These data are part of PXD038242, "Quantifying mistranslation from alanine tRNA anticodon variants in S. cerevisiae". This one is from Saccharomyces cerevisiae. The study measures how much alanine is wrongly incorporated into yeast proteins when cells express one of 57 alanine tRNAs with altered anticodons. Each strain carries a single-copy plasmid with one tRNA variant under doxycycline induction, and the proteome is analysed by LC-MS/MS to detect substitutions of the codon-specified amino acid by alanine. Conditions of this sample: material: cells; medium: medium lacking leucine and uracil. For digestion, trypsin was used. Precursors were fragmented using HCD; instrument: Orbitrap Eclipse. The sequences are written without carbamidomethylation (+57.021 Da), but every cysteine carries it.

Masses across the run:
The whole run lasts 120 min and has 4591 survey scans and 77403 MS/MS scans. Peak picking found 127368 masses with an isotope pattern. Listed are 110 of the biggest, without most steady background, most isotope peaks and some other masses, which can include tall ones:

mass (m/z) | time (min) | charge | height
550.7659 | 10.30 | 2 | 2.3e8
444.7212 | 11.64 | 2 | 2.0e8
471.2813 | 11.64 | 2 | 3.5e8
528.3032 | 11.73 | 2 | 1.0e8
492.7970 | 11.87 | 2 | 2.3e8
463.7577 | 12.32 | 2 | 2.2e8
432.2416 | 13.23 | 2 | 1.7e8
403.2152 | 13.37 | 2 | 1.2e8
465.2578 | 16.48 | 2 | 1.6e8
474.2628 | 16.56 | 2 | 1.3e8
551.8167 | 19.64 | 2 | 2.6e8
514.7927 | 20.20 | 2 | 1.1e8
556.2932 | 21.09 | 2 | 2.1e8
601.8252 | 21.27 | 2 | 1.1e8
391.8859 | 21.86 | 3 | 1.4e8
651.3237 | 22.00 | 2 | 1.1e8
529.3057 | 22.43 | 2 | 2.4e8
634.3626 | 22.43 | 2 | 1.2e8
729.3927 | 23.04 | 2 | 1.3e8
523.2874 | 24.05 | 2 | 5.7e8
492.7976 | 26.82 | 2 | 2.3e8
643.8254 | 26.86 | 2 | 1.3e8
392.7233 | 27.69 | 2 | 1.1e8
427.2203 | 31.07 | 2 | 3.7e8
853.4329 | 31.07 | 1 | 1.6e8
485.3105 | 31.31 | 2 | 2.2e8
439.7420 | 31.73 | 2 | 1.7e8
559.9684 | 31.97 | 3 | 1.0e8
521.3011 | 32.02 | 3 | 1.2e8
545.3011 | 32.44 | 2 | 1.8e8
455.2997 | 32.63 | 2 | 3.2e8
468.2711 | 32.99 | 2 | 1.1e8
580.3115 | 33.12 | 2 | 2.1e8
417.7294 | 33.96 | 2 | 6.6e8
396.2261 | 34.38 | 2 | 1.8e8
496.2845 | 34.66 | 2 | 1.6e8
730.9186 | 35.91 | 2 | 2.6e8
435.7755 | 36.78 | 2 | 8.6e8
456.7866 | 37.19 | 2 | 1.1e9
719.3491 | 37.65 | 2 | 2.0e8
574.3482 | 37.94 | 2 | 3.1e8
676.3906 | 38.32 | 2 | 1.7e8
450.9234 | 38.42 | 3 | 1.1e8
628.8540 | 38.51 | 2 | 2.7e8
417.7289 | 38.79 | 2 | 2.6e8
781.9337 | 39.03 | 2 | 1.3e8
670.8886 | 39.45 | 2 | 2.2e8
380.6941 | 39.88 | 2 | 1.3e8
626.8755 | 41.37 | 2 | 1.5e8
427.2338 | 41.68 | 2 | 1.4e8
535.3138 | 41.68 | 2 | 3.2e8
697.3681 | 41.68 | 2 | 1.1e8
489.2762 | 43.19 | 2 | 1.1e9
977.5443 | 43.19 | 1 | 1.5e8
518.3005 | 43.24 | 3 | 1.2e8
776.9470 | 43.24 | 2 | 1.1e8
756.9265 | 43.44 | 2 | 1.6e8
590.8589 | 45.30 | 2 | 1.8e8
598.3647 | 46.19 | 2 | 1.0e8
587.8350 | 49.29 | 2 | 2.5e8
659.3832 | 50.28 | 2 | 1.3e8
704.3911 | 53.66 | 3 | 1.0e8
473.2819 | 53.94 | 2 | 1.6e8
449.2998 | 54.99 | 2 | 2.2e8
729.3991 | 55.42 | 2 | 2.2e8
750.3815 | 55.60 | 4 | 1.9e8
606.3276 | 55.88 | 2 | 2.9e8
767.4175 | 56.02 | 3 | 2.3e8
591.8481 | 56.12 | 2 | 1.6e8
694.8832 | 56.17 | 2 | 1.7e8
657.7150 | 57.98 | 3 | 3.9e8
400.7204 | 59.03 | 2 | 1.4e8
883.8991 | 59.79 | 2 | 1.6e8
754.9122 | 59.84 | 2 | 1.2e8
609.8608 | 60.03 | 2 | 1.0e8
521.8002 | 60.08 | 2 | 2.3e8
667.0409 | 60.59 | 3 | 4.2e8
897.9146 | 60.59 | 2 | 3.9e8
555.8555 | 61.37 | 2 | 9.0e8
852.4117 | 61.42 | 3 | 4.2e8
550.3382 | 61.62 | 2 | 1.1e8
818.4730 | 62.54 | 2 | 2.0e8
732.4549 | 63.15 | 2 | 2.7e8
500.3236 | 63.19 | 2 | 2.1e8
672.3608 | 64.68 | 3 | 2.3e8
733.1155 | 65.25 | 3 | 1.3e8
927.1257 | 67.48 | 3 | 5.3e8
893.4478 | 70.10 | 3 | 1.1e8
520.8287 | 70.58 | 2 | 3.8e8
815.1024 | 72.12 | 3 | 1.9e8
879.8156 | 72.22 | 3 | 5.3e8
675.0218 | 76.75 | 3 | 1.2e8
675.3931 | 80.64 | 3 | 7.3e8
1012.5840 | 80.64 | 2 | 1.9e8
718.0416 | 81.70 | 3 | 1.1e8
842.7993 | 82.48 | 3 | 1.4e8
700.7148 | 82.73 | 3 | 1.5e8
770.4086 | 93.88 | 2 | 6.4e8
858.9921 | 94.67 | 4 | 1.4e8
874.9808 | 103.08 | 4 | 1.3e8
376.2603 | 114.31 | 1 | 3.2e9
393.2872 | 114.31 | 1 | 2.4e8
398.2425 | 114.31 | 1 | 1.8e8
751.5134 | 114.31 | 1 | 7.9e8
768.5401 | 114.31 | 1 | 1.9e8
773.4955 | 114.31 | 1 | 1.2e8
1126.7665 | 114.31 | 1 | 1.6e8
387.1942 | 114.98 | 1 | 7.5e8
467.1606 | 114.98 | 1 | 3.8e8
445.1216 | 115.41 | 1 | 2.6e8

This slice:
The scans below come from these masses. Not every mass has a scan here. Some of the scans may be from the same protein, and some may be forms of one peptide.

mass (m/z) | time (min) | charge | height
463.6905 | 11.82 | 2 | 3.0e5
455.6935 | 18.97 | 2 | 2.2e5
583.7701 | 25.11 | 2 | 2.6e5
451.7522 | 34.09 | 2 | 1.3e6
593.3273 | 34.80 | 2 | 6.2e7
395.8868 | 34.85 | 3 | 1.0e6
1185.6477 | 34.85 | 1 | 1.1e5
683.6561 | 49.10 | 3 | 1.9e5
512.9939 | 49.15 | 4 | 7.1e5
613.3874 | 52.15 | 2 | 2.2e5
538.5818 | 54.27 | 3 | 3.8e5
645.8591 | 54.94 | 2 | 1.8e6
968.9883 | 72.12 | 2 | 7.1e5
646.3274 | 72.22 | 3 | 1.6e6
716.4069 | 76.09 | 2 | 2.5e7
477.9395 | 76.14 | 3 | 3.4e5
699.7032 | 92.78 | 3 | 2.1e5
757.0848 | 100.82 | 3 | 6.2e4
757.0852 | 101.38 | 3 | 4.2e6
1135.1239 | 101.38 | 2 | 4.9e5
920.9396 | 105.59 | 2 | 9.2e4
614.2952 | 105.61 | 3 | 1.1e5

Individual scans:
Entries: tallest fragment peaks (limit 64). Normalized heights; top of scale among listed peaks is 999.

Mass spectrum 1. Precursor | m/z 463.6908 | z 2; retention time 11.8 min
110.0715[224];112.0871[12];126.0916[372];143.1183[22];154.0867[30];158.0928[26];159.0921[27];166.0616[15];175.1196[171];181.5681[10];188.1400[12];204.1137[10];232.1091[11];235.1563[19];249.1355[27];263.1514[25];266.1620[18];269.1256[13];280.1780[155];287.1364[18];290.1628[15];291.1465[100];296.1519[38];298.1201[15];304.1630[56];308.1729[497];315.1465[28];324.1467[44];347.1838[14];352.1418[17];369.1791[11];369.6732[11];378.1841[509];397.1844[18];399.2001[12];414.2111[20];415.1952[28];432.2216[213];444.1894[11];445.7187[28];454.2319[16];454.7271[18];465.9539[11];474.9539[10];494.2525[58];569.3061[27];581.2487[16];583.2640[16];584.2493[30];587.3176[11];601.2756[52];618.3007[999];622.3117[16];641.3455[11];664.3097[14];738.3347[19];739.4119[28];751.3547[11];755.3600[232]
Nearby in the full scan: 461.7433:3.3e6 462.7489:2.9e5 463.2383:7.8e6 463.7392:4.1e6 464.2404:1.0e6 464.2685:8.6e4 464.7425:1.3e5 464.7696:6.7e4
Matched peaks: {"y1+": 175.1196, "y5+": 664.3097, "y1-NH3+": 158.0928, "y5-NH3++": 324.1467, "imm R-NH3": 112.0871}
Peptide matches:
#1 DM[+15.9949]CEISR, probable

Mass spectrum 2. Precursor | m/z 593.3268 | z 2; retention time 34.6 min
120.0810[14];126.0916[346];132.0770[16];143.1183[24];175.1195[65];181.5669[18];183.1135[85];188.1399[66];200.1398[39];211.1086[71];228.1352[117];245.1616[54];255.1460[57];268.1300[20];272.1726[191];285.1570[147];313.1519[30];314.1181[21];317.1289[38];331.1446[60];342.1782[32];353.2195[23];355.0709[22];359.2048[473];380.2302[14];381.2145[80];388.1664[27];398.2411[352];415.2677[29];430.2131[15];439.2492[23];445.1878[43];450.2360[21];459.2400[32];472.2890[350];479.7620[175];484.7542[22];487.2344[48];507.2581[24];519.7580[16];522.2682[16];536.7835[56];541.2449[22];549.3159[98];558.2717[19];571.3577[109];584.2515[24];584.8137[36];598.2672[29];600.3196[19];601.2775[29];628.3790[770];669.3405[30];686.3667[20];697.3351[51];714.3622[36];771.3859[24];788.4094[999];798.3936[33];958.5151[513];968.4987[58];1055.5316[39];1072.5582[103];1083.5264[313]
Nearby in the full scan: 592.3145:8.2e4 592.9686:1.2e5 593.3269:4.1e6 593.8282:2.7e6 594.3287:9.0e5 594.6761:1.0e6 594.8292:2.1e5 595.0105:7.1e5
Matched peaks: {"y1+": 175.1195, "y2+": 272.1726, "y3+": 359.2048, "y4+": 472.2890, "y5+": 571.3577, "y6+": 628.3790, "y7+": 788.4094, "y8+": 958.5151, "y8++": 479.7620, "y9+": 1072.5582, "y9++": 536.7835, "b2+": 228.1352, "b3+": 398.2411, "b4+": 558.2717, "b6+": 714.3622, "y2-NH3+": 255.1460, "y3-NH3+": 342.1782, "y7-NH3+": 771.3859, "y9-NH3+": 1055.5316, "b2-NH3+": 211.1086, "b3-H2O+": 380.2302, "b3-NH3+": 381.2145, "b4-NH3+": 541.2449, "b5-NH3+": 598.2672, "b6-NH3+": 697.3351, "a2+": 200.1398, "a6+": 686.3667, "precursor-NH3++": 584.8137, "int NK[+42.0106]": 285.1570, "int CGV": 317.1289, "int K[+42.0106]C": 331.1446, "int K[+42.0106]CG": 388.1664, "int CGVI": 430.2131, "int NK[+42.0106]C": 445.1878, "int K[+42.0106]CGV": 487.2344, "imm K(ac)-NH3": 126.0916, "imm K(ac)": 143.1183}
Peptide matches:
#1 LNK[+42.0106]CGVISPR, confident

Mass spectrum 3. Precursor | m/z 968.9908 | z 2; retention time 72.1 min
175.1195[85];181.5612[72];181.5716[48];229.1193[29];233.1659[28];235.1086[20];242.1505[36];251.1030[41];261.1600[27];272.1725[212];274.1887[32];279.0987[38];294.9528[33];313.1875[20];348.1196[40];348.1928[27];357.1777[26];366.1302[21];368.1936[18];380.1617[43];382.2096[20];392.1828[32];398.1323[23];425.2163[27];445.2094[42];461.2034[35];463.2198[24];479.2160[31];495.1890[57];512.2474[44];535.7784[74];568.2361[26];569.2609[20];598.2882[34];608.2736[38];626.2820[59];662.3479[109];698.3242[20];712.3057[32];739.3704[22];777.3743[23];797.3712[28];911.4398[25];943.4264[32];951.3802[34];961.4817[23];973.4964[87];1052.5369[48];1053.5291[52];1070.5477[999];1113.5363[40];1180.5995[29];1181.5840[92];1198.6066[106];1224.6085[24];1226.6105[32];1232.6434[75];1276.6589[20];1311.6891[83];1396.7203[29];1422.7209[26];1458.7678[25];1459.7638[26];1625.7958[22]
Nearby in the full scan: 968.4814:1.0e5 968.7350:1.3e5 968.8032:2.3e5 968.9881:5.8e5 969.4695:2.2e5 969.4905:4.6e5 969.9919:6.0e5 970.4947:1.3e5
Matched peaks: {"y1+": 175.1195, "y2+": 274.1887, "y6+": 662.3479, "y7+": 777.3743, "y9+": 973.4964, "y10+": 1070.5477, "y10++": 535.7784, "y11+": 1198.6066, "y12+": 1311.6891, "y13+": 1458.7678, "b2+": 229.1193, "b3+": 392.1828, "b4+": 479.2160, "b5+": 626.2820, "b6+": 739.3704, "y10-H2O+": 1052.5369, "y10-NH3+": 1053.5291, "y11-H2O+": 1180.5995, "y11-NH3+": 1181.5840, "b4-H2O+": 461.2034, "b5-H2O+": 608.2736, "a5+": 598.2882, "int FL-CO": 233.1659, "int SF": 235.1086, "int LQ": 242.1505, "int YS": 251.1030, "int FL": 261.1600, "int DY": 279.0987, "int DYS-H2O": 348.1196, "int SFL": 348.1928, "int DYS": 366.1302, "y13+ isotope": 1459.7638}
Peptide matches:
#1 LDYSFLQPPVDTASEVR, confident

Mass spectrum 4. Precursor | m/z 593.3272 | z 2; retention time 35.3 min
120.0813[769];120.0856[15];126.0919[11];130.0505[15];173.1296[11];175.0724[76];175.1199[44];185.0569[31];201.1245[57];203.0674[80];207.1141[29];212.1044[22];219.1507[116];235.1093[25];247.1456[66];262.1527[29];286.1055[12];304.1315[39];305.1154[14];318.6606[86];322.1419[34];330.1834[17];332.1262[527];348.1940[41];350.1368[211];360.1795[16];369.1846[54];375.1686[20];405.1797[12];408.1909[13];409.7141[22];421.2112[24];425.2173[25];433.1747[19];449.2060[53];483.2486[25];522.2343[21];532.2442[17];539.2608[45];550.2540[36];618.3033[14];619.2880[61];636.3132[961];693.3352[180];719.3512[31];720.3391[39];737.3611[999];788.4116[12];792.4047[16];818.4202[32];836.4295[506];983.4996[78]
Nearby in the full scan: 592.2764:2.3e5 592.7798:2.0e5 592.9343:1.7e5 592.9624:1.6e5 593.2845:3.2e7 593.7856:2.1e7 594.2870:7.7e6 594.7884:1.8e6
Matched peaks: {"y1+": 175.1199, "y7+": 788.4116, "imm K(ac)-NH3": 126.0919}
Peptide matches:
#1 LNK[+42.0106]CGVISPR, possible
#2 [+42.0106]-LNKCGVISPR, unlikely
Positional isomers that this scan does not fully resolve.

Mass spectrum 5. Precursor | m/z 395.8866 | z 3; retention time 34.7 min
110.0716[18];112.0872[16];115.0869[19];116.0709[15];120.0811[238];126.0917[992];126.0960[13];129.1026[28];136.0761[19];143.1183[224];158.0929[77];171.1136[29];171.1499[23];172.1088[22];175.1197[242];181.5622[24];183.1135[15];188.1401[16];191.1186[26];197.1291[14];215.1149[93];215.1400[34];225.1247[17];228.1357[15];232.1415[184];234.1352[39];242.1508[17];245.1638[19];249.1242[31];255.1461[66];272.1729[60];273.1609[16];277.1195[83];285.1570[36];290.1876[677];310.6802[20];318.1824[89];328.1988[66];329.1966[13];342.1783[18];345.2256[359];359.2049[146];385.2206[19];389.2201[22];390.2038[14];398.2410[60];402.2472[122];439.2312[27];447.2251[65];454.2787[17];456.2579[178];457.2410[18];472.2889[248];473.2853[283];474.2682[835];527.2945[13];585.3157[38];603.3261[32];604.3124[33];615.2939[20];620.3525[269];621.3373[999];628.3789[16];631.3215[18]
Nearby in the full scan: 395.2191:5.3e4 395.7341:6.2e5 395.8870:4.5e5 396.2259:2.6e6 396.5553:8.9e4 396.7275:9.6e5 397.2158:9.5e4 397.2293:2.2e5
The same neutral mass as scan 2, in a different charge state and at about the same time. Shared peaks include that scan's b2+, b3+, y1+, y2+, y3+, y4+ and y6+.
Matched peaks: {"y1+": 175.1197, "y2+": 272.1729, "y3+": 359.2049, "y4+": 472.2889, "y6+": 628.3789, "b2+": 228.1357, "b3+": 398.2410, "b5+": 615.2939, "y1-NH3+": 158.0929, "y2-NH3+": 255.1461, "y3-NH3+": 342.1783, "y4-H2O+": 454.2787, "imm R-NH3": 112.0872, "imm K(ac)-NH3": 126.0917, "imm K(ac)": 143.1183}
Peptide matches:
#1 LNK[+42.0106]CGVISPR, probable
#2 [+42.0106]-LNKCGVISPR, unlikely
Positional isomers that this scan does not fully resolve.

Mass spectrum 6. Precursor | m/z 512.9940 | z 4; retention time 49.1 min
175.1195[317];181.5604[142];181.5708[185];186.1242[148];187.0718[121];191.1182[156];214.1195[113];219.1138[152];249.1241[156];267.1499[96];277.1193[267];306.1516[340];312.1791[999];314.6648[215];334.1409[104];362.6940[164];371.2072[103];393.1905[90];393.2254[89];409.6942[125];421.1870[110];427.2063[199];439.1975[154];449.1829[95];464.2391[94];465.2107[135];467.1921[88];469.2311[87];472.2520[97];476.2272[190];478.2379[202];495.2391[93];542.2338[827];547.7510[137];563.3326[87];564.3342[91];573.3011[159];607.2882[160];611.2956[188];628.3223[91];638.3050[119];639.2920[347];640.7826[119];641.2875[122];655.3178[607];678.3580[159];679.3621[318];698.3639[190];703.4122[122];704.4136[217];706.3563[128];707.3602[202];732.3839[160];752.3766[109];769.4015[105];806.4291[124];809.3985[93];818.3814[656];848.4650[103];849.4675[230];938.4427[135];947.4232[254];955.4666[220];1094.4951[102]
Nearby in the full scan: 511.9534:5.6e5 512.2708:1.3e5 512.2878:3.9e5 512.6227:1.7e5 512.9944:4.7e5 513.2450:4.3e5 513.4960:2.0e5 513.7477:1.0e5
Matched peaks: {"y1+": 175.1195, "y2+": 312.1791, "y3+": 427.2063, "y4+": 542.2338, "y5+": 655.3178, "y5+++": 219.1138, "y6+": 818.3814, "y6++": 409.6942, "y7+": 947.4232, "y8+": 1094.4951, "y8++": 547.7510, "y10++": 640.7826, "b6+": 769.4015, "b8+": 955.4666, "b8++": 478.2379, "b4-NH3+": 476.2272, "b5-H2O+": 638.3050, "b5-NH3+": 639.2920, "b6-NH3+": 752.3766, "b7-NH3+": 809.3985, "b8-NH3+": 938.4427, "b8-H2O++": 469.2311, "b10-H2O++": 607.2882, "int GE": 187.0718, "int EF-CO": 249.1241, "int EF": 277.1193, "int GEF": 334.1409, "y10++ isotope": 641.2875}
Peptide matches:
#1 QK[+42.0106]HGYIGEFEYIDDHR, confident

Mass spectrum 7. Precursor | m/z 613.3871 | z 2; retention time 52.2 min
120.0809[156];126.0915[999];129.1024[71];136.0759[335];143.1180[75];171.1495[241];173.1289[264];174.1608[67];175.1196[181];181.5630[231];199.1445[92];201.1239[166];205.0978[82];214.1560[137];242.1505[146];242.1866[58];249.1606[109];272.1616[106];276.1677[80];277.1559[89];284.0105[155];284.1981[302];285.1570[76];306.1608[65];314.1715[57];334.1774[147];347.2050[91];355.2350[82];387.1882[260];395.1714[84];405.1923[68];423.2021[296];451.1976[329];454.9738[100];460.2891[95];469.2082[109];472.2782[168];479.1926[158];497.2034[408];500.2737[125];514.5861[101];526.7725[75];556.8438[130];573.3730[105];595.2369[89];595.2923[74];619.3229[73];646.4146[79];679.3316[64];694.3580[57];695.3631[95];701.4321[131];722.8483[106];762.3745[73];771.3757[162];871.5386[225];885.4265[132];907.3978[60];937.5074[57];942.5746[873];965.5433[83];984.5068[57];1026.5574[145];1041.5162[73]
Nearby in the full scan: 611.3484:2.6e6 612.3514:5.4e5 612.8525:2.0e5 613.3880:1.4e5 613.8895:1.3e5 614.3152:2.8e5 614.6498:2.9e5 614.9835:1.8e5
Matched peaks: {"y4+": 460.2891, "y5+": 573.3730, "y6+": 701.4321, "y7+": 871.5386, "b2+": 242.1505, "b3+": 355.2350, "y1-H2O+": 129.1024, "a2+": 214.1560, "imm K(ac)-NH3": 126.0915, "imm K(ac)": 143.1180}
Peptide matches:
#1 QLLK[+42.0106]QLKQGK, likely

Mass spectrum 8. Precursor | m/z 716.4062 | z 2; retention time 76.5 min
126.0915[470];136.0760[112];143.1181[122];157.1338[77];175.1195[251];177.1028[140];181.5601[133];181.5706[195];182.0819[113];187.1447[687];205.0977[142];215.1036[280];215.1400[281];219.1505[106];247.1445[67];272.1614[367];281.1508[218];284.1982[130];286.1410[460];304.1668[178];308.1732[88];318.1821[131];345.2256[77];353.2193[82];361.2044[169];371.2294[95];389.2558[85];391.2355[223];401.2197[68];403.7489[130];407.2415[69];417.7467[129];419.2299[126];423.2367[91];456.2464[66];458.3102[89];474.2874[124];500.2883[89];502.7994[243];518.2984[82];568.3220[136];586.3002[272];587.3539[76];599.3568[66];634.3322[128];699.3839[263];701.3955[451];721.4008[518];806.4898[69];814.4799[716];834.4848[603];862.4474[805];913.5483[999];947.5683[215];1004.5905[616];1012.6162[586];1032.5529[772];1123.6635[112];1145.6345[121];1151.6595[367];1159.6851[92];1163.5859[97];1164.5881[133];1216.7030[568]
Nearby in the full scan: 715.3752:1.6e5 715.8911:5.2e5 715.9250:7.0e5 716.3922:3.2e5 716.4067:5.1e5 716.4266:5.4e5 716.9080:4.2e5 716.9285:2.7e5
Matched peaks: {"y1+": 182.0819, "y2+": 281.1508, "b2+": 308.1732, "b3+": 407.2415, "b6+": 721.4008, "b6++": 361.2044, "b7+": 834.4848, "b7++": 417.7467, "b8+": 947.5683, "b8++": 474.2874, "b9+": 1004.5905, "b9++": 502.7994, "b10+": 1151.6595, "a1+": 143.1181, "a7+": 806.4898, "a10+": 1123.6635, "int ILG": 284.1982, "int GFV": 304.1668, "int LGF": 318.1821, "imm K(ac)-NH3": 126.0915, "imm Y": 136.0760}
Peptide matches:
#1 K[+42.0106]HVSGK[+42.0106]ILGFVY, probable

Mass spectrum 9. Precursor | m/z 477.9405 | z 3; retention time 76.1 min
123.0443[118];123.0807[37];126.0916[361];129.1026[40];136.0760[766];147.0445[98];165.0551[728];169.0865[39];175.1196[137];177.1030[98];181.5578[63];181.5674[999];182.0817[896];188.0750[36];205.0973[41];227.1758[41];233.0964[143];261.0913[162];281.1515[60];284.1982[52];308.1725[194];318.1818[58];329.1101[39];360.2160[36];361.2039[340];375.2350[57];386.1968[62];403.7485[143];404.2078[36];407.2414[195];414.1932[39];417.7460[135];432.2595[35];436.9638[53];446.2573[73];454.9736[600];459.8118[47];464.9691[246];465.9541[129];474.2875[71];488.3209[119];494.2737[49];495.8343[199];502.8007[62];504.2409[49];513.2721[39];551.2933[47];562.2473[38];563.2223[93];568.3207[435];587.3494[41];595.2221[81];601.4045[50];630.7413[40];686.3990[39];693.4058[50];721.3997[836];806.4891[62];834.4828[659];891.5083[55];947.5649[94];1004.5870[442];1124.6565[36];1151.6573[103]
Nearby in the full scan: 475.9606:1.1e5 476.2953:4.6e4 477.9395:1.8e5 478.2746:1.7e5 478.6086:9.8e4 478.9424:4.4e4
The same neutral mass as scan 8, in a different charge state and at about the same time. Shared peaks include scan 8's b7++, b8+, b8++, b9+, b9++, b10+, y1+ and y2+.
Matched peaks: {"y1+": 182.0817, "y2+": 281.1515, "b2+": 308.1725, "b3+": 407.2414, "b4+": 494.2737, "b5+": 551.2933, "b6+": 721.3997, "b6++": 361.2039, "b7+": 834.4828, "b7++": 417.7460, "b8+": 947.5649, "b8++": 474.2875, "b9+": 1004.5870, "b9++": 502.8007, "b10+": 1151.6573, "a6+": 693.4058, "a7+": 806.4891, "int GF-CO": 177.1030, "int GF": 205.0973, "int IL": 227.1758, "int K[+42.0106]I": 284.1982, "int LGF": 318.1818, "imm K(ac)-NH3": 126.0916, "imm Y": 136.0760}
Peptide matches:
#1 K[+42.0106]HVSGK[+42.0106]ILGFVY, probable

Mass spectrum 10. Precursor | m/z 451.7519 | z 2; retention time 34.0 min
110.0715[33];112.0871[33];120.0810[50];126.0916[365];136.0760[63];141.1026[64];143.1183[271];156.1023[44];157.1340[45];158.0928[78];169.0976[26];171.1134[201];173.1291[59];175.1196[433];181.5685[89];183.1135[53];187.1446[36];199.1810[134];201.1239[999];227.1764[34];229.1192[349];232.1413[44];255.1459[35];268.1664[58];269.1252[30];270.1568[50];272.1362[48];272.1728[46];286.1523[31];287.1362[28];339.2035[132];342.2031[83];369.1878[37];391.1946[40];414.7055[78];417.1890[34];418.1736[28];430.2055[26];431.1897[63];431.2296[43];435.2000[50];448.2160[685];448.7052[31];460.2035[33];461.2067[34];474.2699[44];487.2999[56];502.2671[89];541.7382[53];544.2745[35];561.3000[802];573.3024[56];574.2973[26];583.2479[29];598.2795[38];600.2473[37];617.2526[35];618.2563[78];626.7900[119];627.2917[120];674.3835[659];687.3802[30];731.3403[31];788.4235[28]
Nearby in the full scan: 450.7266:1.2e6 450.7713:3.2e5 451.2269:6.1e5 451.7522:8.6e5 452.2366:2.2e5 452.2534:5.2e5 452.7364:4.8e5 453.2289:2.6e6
Matched peaks: {"y1+": 175.1196, "y3+": 391.1946, "y4+": 448.2160, "y5+": 561.3000, "y6+": 674.3835, "b2+": 229.1192, "b3+": 342.2031, "y1-NH3+": 158.0928, "y2-H2O+": 286.1523, "y2-NH3+": 287.1362, "y4-H2O+": 430.2055, "y4-NH3+": 431.1897, "y5-NH3+": 544.2745, "a2+": 201.1239, "int IG-CO": 143.1183, "int IG": 171.1134, "int II-CO": 199.1810, "int II": 227.1764, "imm R-NH3": 112.0871}
Peptide matches:
#1 DIIIGSER, probable

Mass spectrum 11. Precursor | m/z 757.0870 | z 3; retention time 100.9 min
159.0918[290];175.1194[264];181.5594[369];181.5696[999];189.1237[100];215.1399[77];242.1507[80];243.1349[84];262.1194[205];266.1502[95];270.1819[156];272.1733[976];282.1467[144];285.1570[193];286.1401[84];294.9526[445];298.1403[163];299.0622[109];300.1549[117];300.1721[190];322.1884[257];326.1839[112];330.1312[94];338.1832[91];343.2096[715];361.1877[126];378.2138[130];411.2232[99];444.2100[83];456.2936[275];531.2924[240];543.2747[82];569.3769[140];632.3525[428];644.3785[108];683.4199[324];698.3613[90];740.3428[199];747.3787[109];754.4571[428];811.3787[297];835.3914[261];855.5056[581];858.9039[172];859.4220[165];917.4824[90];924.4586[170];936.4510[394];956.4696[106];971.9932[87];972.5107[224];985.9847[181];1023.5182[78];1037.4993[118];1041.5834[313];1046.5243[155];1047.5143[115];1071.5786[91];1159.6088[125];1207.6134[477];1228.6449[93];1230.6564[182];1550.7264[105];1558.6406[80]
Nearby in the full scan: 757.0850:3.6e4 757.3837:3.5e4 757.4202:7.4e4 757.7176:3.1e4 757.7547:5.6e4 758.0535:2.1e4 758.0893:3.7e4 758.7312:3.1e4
Matched peaks: {"y1+": 175.1194, "y3+": 343.2096, "y4+": 456.2936, "y5+": 569.3769, "y6+": 683.4199, "y7+": 754.4571, "y8+": 855.5056, "y9+": 1041.5834, "b2+": 262.1194, "b3+": 361.1877, "b4+": 531.2924, "b4++": 266.1502, "b5+": 644.3785, "y3-NH3+": 326.1839, "int IGD": 286.1401, "imm W": 159.0918}
Peptide matches:
#1 FNVK[+42.0106]IGDIEK[+42.0106]WTANLLPAR, probable

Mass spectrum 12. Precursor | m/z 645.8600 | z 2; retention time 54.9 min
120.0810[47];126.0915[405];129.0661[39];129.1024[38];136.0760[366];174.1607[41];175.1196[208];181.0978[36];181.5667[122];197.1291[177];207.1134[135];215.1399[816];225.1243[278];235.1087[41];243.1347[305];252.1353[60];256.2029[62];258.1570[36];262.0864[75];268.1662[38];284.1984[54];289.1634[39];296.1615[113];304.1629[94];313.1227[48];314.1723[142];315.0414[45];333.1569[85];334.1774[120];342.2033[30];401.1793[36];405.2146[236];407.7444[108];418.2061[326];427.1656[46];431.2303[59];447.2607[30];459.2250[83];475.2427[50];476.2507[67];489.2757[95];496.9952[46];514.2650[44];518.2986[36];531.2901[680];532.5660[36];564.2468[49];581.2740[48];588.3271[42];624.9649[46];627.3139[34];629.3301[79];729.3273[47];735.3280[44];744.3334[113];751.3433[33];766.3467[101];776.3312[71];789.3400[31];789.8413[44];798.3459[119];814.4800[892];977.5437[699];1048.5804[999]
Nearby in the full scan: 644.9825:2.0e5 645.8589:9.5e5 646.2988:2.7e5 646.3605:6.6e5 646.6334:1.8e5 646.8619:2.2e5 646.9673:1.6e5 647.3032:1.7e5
Matched peaks: {"y1+": 175.1196, "y2+": 304.1629, "y3+": 418.2061, "y4+": 531.2901, "y6+": 814.4800, "y6++": 407.7444, "y7+": 977.5437, "y7++": 489.2757, "y8+": 1048.5804, "b2+": 243.1347, "b3+": 314.1723, "y3-NH3+": 401.1793, "y4-NH3+": 514.2650, "b2-H2O+": 225.1243, "b3-H2O+": 296.1615, "b4-H2O+": 459.2250, "b5-H2O+": 629.3301, "a2+": 215.1399, "int AY-CO": 207.1134, "int AY": 235.1087, "int K[+42.0106]I-CO": 256.2029, "int K[+42.0106]I": 284.1984, "int YK[+42.0106]": 334.1774, "int AYK[+42.0106]": 405.2146, "int YK[+42.0106]I": 447.2607, "int IAYK[+42.0106]": 518.2986, "imm K(ac)-NH3": 126.0915, "imm Y": 136.0760}
Peptide matches:
#1 EIAYK[+42.0106]ILNER, confident

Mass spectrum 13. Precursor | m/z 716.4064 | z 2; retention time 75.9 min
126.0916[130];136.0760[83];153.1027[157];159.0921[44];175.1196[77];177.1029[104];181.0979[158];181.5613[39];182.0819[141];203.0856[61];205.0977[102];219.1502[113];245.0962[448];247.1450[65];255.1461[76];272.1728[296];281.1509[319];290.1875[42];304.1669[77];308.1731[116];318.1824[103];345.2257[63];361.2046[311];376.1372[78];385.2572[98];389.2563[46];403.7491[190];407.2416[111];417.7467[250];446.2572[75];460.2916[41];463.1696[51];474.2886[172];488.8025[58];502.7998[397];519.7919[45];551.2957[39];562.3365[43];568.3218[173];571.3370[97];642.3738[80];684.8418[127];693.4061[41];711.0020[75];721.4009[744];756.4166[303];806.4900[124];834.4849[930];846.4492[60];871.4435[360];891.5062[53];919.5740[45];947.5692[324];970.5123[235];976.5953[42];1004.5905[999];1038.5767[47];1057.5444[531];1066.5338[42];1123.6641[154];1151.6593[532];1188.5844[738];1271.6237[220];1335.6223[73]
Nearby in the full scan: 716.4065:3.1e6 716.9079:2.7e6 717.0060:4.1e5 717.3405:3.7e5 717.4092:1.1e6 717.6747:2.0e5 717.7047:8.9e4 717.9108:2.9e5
The same precursor as scan 8. The peaks in common include that scan's b7++, b8+, b8++, b9+, b9++, b10+, y1+ and y2+.
Matched peaks: {"y1+": 182.0819, "y2+": 281.1509, "b2+": 308.1731, "b3+": 407.2416, "b5+": 551.2957, "b6+": 721.4009, "b6++": 361.2046, "b7+": 834.4849, "b7++": 417.7467, "b8+": 947.5692, "b8++": 474.2886, "b9+": 1004.5905, "b9++": 502.7998, "b10+": 1151.6593, "a6+": 693.4061, "a7+": 806.4900, "a8+": 919.5740, "a9+": 976.5953, "a10+": 1123.6641, "int GF-CO": 177.1029, "int GF": 205.0977, "int FV-CO": 219.1502, "int FV": 247.1450, "int GFV": 304.1669, "int LGF": 318.1824, "imm K(ac)-NH3": 126.0916, "imm Y": 136.0760}
Peptide matches:
#1 K[+42.0106]HVSGK[+42.0106]ILGFVY, probable

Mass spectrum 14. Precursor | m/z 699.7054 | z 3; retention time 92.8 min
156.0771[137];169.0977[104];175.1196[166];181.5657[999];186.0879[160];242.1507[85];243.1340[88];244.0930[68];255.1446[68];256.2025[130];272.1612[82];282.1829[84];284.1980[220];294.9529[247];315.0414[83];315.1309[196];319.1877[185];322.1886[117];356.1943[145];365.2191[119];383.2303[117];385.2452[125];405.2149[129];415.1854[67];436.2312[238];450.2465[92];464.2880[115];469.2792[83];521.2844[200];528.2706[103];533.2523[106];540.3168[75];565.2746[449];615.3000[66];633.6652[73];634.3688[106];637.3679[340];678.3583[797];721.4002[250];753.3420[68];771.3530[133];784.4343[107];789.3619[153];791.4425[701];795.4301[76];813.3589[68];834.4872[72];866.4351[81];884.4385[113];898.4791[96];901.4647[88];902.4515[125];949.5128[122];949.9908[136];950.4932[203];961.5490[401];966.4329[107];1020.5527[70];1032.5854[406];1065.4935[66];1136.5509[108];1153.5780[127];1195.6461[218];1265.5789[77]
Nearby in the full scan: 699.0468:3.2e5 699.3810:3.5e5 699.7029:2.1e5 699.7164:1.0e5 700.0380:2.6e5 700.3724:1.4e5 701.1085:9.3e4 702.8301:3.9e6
Matched peaks: {"y1+": 175.1196, "y2+": 322.1886, "y3+": 436.2312, "y4+": 565.2746, "y5+": 678.3583, "y6+": 791.4425, "y7+": 961.5490, "y8+": 1032.5854, "y9+": 1195.6461, "b2+": 284.1980, "b4+": 528.2706, "b5+": 615.3000, "b7+": 789.3619, "b8+": 902.4515, "b10+": 1136.5509, "b7-H2O+": 771.3530, "b8-H2O+": 884.4385, "a2+": 256.2025, "a3+": 385.2452, "int AK[+42.0106]": 242.1507, "int LE": 243.1340, "int EN": 244.0930, "int YAK[+42.0106]": 405.2149, "int K[+42.0106]ED": 415.1854}
Peptide matches:
#1 LK[+42.0106]EDSSSIYAK[+42.0106]ILENFR, probable

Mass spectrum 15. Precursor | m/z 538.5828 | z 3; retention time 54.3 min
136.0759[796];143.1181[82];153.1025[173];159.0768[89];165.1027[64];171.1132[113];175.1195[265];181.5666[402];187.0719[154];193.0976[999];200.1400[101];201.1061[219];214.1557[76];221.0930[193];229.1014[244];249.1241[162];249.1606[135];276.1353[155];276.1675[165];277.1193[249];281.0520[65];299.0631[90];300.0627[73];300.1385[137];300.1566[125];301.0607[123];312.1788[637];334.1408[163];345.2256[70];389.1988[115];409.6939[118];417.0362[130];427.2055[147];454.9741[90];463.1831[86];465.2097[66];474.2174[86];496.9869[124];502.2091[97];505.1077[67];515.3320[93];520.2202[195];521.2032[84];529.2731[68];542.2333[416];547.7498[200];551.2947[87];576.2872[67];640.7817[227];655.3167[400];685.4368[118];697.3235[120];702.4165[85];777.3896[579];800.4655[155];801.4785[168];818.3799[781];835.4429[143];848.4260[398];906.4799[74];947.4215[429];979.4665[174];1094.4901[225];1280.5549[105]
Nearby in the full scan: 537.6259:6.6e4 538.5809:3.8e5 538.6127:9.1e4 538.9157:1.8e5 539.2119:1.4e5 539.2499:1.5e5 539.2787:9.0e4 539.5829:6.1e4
Compared with scan 6, this peptide measures about 435.22 Da lighter. The peaks in common include scan 6's y4+, y5+, y6+, y6++, y7+, y8+, y8++ and y10++.
Matched peaks: {"y1+": 175.1195, "y2+": 312.1788, "y3+": 427.2055, "y4+": 542.2333, "y5+": 655.3167, "y6+": 818.3799, "y6++": 409.6939, "y7+": 947.4215, "y7++": 474.2174, "y8+": 1094.4901, "y8++": 547.7498, "y10+": 1280.5549, "y10++": 640.7817, "y11++": 697.3235, "b2+": 221.0930, "y7-H2O++": 465.2097, "a2+": 193.0976, "int IG-CO": 143.1181, "int GE-CO": 159.0768, "int IG": 171.1132, "int GE": 187.0719, "int EF-CO": 249.1241, "int EF": 277.1193, "int IGE": 300.1566, "int GEF": 334.1408, "int GEFE": 463.1831, "imm Y": 136.0759}
Peptide matches:
#1 GYIGEFEYIDDHR, confident

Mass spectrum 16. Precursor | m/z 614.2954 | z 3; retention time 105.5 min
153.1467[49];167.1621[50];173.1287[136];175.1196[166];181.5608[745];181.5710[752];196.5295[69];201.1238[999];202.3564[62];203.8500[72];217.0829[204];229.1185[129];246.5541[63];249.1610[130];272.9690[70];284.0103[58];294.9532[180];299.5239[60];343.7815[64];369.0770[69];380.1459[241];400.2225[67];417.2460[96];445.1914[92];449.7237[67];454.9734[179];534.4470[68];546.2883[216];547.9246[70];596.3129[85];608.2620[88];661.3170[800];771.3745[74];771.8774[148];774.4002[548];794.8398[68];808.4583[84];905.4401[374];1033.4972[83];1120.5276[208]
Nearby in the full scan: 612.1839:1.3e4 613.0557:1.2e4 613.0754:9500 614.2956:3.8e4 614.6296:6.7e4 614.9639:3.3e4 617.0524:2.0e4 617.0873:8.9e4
Matched peaks: {"y1+": 175.1196, "y3+": 417.2460, "y4+": 546.2883, "y5+": 661.3170, "y6+": 774.4002, "y7+": 905.4401, "y8+": 1033.4972, "y9+": 1120.5276, "b2+": 229.1185, "b4+": 445.1914, "b5+": 608.2620, "y3-NH3+": 400.2225, "a2+": 201.1238, "int SE": 217.0829, "int SEY": 380.1459}
Peptide matches:
#1 DISEYLSQMIDELER, confident

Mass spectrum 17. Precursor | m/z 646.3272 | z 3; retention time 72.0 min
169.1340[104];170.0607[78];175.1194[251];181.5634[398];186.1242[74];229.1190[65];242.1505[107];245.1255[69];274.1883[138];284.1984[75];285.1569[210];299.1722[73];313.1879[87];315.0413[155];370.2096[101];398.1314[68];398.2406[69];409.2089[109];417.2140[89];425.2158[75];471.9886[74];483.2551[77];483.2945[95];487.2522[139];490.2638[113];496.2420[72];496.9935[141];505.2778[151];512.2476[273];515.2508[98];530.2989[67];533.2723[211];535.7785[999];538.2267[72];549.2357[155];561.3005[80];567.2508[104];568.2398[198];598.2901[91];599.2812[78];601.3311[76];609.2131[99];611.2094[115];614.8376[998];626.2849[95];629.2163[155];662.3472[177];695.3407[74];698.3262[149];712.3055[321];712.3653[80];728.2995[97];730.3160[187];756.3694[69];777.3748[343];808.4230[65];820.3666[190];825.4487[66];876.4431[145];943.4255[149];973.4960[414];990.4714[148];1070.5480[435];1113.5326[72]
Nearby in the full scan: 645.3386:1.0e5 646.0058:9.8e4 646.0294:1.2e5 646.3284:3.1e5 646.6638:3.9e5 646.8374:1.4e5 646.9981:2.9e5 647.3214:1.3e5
Same neutral mass as scan 3, at another charge and at about the same time. Shared peaks include that scan's b5+, y1+, y2+, y6+, y7+, y9+, y10+ and y10++.
Matched peaks: {"y1+": 175.1194, "y2+": 274.1883, "y4+": 490.2638, "y5+": 561.3005, "y6+": 662.3472, "y7+": 777.3748, "y8+": 876.4431, "y9+": 973.4960, "y9++": 487.2522, "y10+": 1070.5480, "y10++": 535.7785, "b2+": 229.1190, "b5+": 626.2849, "a5+": 598.2901, "int PPVD": 409.2089}
Peptide matches:
#1 LDYSFLQPPVDTASEVR, confident

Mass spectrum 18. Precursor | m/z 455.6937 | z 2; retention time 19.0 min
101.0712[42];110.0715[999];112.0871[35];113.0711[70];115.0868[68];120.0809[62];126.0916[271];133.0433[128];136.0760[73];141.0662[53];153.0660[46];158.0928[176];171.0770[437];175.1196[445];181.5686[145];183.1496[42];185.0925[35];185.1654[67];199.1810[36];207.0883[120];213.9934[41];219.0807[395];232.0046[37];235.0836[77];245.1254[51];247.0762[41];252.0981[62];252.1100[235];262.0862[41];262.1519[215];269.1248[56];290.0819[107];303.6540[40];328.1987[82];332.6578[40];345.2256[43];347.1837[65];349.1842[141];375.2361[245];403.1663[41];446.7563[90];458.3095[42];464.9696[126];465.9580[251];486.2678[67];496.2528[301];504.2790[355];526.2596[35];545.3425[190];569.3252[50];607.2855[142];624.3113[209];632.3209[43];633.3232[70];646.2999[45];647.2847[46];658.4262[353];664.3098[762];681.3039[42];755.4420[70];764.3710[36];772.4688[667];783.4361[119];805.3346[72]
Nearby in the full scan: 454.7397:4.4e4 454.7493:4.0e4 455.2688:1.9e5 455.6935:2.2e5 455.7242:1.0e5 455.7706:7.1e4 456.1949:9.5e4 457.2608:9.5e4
Matched peaks: {"y1+": 175.1196, "y2+": 262.1519, "y3+": 375.2361, "y4+": 504.2790, "y5+": 664.3098, "y5++": 332.6578, "b2+": 247.0762, "y1-NH3+": 158.0928, "y2-NH3+": 245.1254, "y4-H2O+": 486.2678, "y5-H2O+": 646.2999, "y5-NH3+": 647.2847, "a2+": 219.0807, "int CEI": 403.1663, "imm R-NH3": 112.0871, "imm C(cam)": 133.0433}
Peptide matches:
#1 DMCEISR, confident

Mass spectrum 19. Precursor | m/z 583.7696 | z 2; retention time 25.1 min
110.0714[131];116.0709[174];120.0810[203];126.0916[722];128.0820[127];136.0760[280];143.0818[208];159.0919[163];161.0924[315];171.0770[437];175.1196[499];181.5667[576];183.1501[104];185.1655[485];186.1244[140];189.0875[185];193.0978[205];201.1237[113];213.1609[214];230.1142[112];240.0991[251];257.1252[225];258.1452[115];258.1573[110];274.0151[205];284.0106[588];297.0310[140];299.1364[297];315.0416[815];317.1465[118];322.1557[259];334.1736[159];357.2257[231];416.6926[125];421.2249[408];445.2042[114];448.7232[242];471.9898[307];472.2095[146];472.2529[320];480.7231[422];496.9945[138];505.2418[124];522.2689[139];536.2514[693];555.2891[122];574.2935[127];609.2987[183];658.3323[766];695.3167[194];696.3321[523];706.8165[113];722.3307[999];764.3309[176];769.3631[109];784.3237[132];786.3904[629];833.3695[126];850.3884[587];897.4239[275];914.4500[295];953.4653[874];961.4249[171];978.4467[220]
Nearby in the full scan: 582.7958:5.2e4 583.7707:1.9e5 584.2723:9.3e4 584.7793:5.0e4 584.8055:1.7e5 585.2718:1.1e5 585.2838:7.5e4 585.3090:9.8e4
Matched peaks: {"y1+": 175.1196, "y2+": 322.1557, "y3+": 421.2249, "y4+": 536.2514, "y5+": 722.3307, "y6+": 850.3884, "y7+": 978.4467, "b2+": 189.0875, "b3+": 317.1465, "b4+": 445.2042, "y2-CH4SO+": 258.1573, "y3-CH4SO+": 357.2257, "y4-CH4SO+": 472.2529, "y5-CH4SO+": 658.3323, "y6-CH4SO+": 786.3904, "y6-NH3+": 833.3695, "y6-H2O++": 416.6926, "y7-CH4SO+": 914.4500, "y7-NH3+": 961.4249, "y7-H2O++": 480.7231, "b2-H2O+": 171.0770, "b3-H2O+": 299.1364, "a2+": 161.0924, "imm W": 159.0919}
Peptide matches:
#1 STQQWDVM[+15.9949]R, confident

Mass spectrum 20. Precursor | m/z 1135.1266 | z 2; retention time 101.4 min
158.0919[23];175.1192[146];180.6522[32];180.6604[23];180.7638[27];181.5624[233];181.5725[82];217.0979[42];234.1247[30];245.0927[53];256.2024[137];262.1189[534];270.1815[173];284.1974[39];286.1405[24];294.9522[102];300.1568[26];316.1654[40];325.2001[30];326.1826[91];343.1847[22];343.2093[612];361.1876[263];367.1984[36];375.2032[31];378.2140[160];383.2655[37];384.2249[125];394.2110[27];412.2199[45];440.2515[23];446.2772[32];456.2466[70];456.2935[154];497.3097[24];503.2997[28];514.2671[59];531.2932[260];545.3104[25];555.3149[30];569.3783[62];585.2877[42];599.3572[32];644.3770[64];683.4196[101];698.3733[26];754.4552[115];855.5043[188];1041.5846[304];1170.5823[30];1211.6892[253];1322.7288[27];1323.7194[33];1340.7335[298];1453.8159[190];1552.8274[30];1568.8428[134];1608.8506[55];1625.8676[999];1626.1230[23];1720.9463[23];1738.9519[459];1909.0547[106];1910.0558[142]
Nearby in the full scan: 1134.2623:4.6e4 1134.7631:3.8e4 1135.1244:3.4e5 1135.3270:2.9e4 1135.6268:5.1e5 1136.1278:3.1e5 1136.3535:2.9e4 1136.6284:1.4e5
Same neutral mass as scan 11, at another charge and at about the same time. Shared peaks include scan 11's y1+, y3+, y4+, y5+, y6+, y7+, y8+ and y9+.
Matched peaks: {"y1+": 175.1192, "y3+": 343.2093, "y4+": 456.2935, "y5+": 569.3783, "y6+": 683.4196, "y7+": 754.4552, "y8+": 855.5043, "y9+": 1041.5846, "y10+": 1211.6892, "y11+": 1340.7335, "y12+": 1453.8159, "y13+": 1568.8428, "y14+": 1625.8676, "y15+": 1738.9519, "y16+": 1909.0547, "b2+": 262.1189, "b3+": 361.1876, "b4+": 531.2932, "b5+": 644.3770, "y1-NH3+": 158.0919, "y3-H2O+": 325.2001, "y3-NH3+": 326.1826, "y11-H2O+": 1322.7288, "y14-NH3+": 1608.8506, "y15-H2O+": 1720.9463, "b2-NH3+": 245.0927, "b4-NH3+": 514.2671, "a2+": 234.1247, "a4+": 503.2997, "int K[+42.0106]I-CO": 256.2024, "int VK[+42.0106]": 270.1815, "int K[+42.0106]I": 284.1974, "int IGD": 286.1405, "int EK[+42.0106]": 300.1568, "int VK[+42.0106]I": 383.2655, "int NVK[+42.0106]": 384.2249, "int K[+42.0106]IGD": 456.2466, "int NVK[+42.0106]I": 497.3097, "y16+ isotope": 1910.0558}
Peptide matches:
#1 FNVK[+42.0106]IGDIEK[+42.0106]WTANLLPAR, probable

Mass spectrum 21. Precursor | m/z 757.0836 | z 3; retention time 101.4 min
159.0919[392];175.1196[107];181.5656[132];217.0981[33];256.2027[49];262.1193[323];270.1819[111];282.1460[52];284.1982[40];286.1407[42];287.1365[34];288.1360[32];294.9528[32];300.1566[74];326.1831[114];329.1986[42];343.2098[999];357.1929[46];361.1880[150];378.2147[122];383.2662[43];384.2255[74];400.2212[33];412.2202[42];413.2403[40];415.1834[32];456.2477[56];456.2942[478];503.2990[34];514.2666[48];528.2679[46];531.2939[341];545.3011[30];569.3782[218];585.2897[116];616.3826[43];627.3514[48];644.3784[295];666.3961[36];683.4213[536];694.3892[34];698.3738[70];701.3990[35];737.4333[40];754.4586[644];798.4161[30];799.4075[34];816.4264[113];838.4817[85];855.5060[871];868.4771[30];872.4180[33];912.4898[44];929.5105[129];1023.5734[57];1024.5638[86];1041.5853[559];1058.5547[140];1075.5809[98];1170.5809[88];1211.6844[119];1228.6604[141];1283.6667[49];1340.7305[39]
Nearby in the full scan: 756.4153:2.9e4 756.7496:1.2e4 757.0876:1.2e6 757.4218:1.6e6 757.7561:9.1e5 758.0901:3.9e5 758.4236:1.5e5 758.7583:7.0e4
The same neutral mass as scan 20, in a different charge state and at about the same time. Recurring here: scan 20's y4+, y5+, y6+, y7+, y8+, y9+, y10+ and y11+.
Matched peaks: {"y1+": 175.1196, "y3+": 343.2098, "y4+": 456.2942, "y5+": 569.3782, "y6+": 683.4213, "y7+": 754.4586, "y8+": 855.5060, "y9+": 1041.5853, "y10+": 1211.6844, "y11+": 1340.7305, "b2+": 262.1193, "b3+": 361.1880, "b4+": 531.2939, "b5+": 644.3784, "b6+": 701.3990, "b7+": 816.4264, "b8+": 929.5105, "b9+": 1058.5547, "b10+": 1228.6604, "y3-NH3+": 326.1831, "y6-NH3+": 666.3961, "y7-NH3+": 737.4333, "y8-NH3+": 838.4817, "y9-H2O+": 1023.5734, "y9-NH3+": 1024.5638, "b4-NH3+": 514.2666, "b5-NH3+": 627.3514, "b7-H2O+": 798.4161, "b7-NH3+": 799.4075, "b8-NH3+": 912.4898, "a4+": 503.2990, "a5+": 616.3826, "int K[+42.0106]I-CO": 256.2027, "int VK[+42.0106]": 270.1819, "int EK[+42.0106]-H2O": 282.1460, "int K[+42.0106]I": 284.1982, "int IGD": 286.1407, "int TAN": 287.1365, "int WT": 288.1360, "int EK[+42.0106]": 300.1566, "int K[+42.0106]W-CO": 329.1986, "int K[+42.0106]W": 357.1929, "int VK[+42.0106]I": 383.2662, "int NVK[+42.0106]": 384.2255, "int TANL": 400.2212, "int IEK[+42.0106]": 413.2403, "int GDIE": 415.1834, "int K[+42.0106]IGD": 456.2477, "int DIEK[+42.0106]": 528.2679, "imm W": 159.0919}
Peptide matches:
#1 FNVK[+42.0106]IGDIEK[+42.0106]WTANLLPAR, probable

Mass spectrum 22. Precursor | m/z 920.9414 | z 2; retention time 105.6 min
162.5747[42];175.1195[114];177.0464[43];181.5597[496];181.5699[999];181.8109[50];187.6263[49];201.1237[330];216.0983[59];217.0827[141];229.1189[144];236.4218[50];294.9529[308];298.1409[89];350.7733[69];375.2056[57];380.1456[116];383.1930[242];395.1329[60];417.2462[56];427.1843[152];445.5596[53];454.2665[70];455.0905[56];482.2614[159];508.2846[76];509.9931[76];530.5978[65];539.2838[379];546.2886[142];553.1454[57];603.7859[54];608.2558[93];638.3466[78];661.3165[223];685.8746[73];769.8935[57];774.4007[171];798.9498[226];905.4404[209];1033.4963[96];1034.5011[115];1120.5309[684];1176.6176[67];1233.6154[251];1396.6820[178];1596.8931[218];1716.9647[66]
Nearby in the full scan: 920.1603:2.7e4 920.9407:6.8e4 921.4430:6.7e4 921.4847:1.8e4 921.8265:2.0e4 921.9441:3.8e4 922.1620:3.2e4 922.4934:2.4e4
Same neutral mass as scan 16, at another charge and at about the same time. The peaks in common include that scan's y1+, y3+, y4+, y5+, y6+, y7+, y8+ and y9+.
Matched peaks: {"y1+": 175.1195, "y3+": 417.2462, "y4+": 546.2886, "y5+": 661.3165, "y6+": 774.4007, "y7+": 905.4404, "y8+": 1033.4963, "y9+": 1120.5309, "y10+": 1233.6154, "y11+": 1396.6820, "b2+": 229.1189, "b5+": 608.2558, "b3-H2O+": 298.1409, "b4-H2O+": 427.1843, "a2+": 201.1237, "int SEY": 380.1456, "y8+ isotope": 1034.5011}
Peptide matches:
#1 DISEYLSQMIDELER, confident

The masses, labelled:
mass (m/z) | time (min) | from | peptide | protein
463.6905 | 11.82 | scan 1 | DM[+15.9949]CEISR | NOT3
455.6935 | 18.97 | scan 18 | DMCEISR | NOT3
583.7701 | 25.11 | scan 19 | STQQWDVM[+15.9949]R | NOT3
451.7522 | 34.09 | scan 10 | DIIIGSER | NOT3
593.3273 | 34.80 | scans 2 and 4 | LNK[+42.0106]CGVISPR | RPS22A (or a close relative)
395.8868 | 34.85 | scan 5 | LNK[+42.0106]CGVISPR (site uncertain) | RPS22A (or a close relative)
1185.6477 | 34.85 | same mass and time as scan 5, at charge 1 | LNK[+42.0106]CGVISPR (site uncertain) | RPS22A (or a close relative)
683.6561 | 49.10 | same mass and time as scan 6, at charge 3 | QK[+42.0106]HGYIGEFEYIDDHR | RPS22A (or a close relative)
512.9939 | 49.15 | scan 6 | QK[+42.0106]HGYIGEFEYIDDHR | RPS22A (or a close relative)
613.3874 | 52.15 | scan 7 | QLLK[+42.0106]QLKQGK (uncertain) | NOT3, if the peptide is right
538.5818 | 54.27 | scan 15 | GYIGEFEYIDDHR | RPS22A (or a close relative)
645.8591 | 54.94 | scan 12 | EIAYK[+42.0106]ILNER | NOT3
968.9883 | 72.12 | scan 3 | LDYSFLQPPVDTASEVR | NOT3
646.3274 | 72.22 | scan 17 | LDYSFLQPPVDTASEVR | NOT3
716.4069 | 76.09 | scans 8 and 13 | K[+42.0106]HVSGK[+42.0106]ILGFVY | RPS22A (or a close relative)
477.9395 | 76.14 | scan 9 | K[+42.0106]HVSGK[+42.0106]ILGFVY | RPS22A (or a close relative)
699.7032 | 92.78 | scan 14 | LK[+42.0106]EDSSSIYAK[+42.0106]ILENFR | NOT3
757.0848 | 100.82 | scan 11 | FNVK[+42.0106]IGDIEK[+42.0106]WTANLLPAR | RPS22A (or a close relative)
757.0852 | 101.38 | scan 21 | FNVK[+42.0106]IGDIEK[+42.0106]WTANLLPAR | RPS22A (or a close relative)
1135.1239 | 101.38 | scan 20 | FNVK[+42.0106]IGDIEK[+42.0106]WTANLLPAR | RPS22A (or a close relative)
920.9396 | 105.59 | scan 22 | DISEYLSQMIDELER | NOT3
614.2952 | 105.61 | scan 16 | DISEYLSQMIDELER | NOT3

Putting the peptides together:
- Scans 1, 3, 10, 12, 14, 16, 17, 18, 19 and 22: 7 peptides of General negative regulator of transcription subunit 3 (NOT3, P06102). These scans cover residues 123-137, 639-645, 664-672, 677-701, 722-731 and 779-795 of its 836 residues. Scan 7 may belong here too.
- Scans 2, 5, 6, 8, 9, 11, 13, 15, 20 and 21: 5 peptides of Small ribosomal subunit protein uS8A (RPS22A, P0C0W1). These scans cover residues 42-57, 69-97 and 119-130 of its 130 residues. Each could also come from a close relative. Scan 4 may belong here too.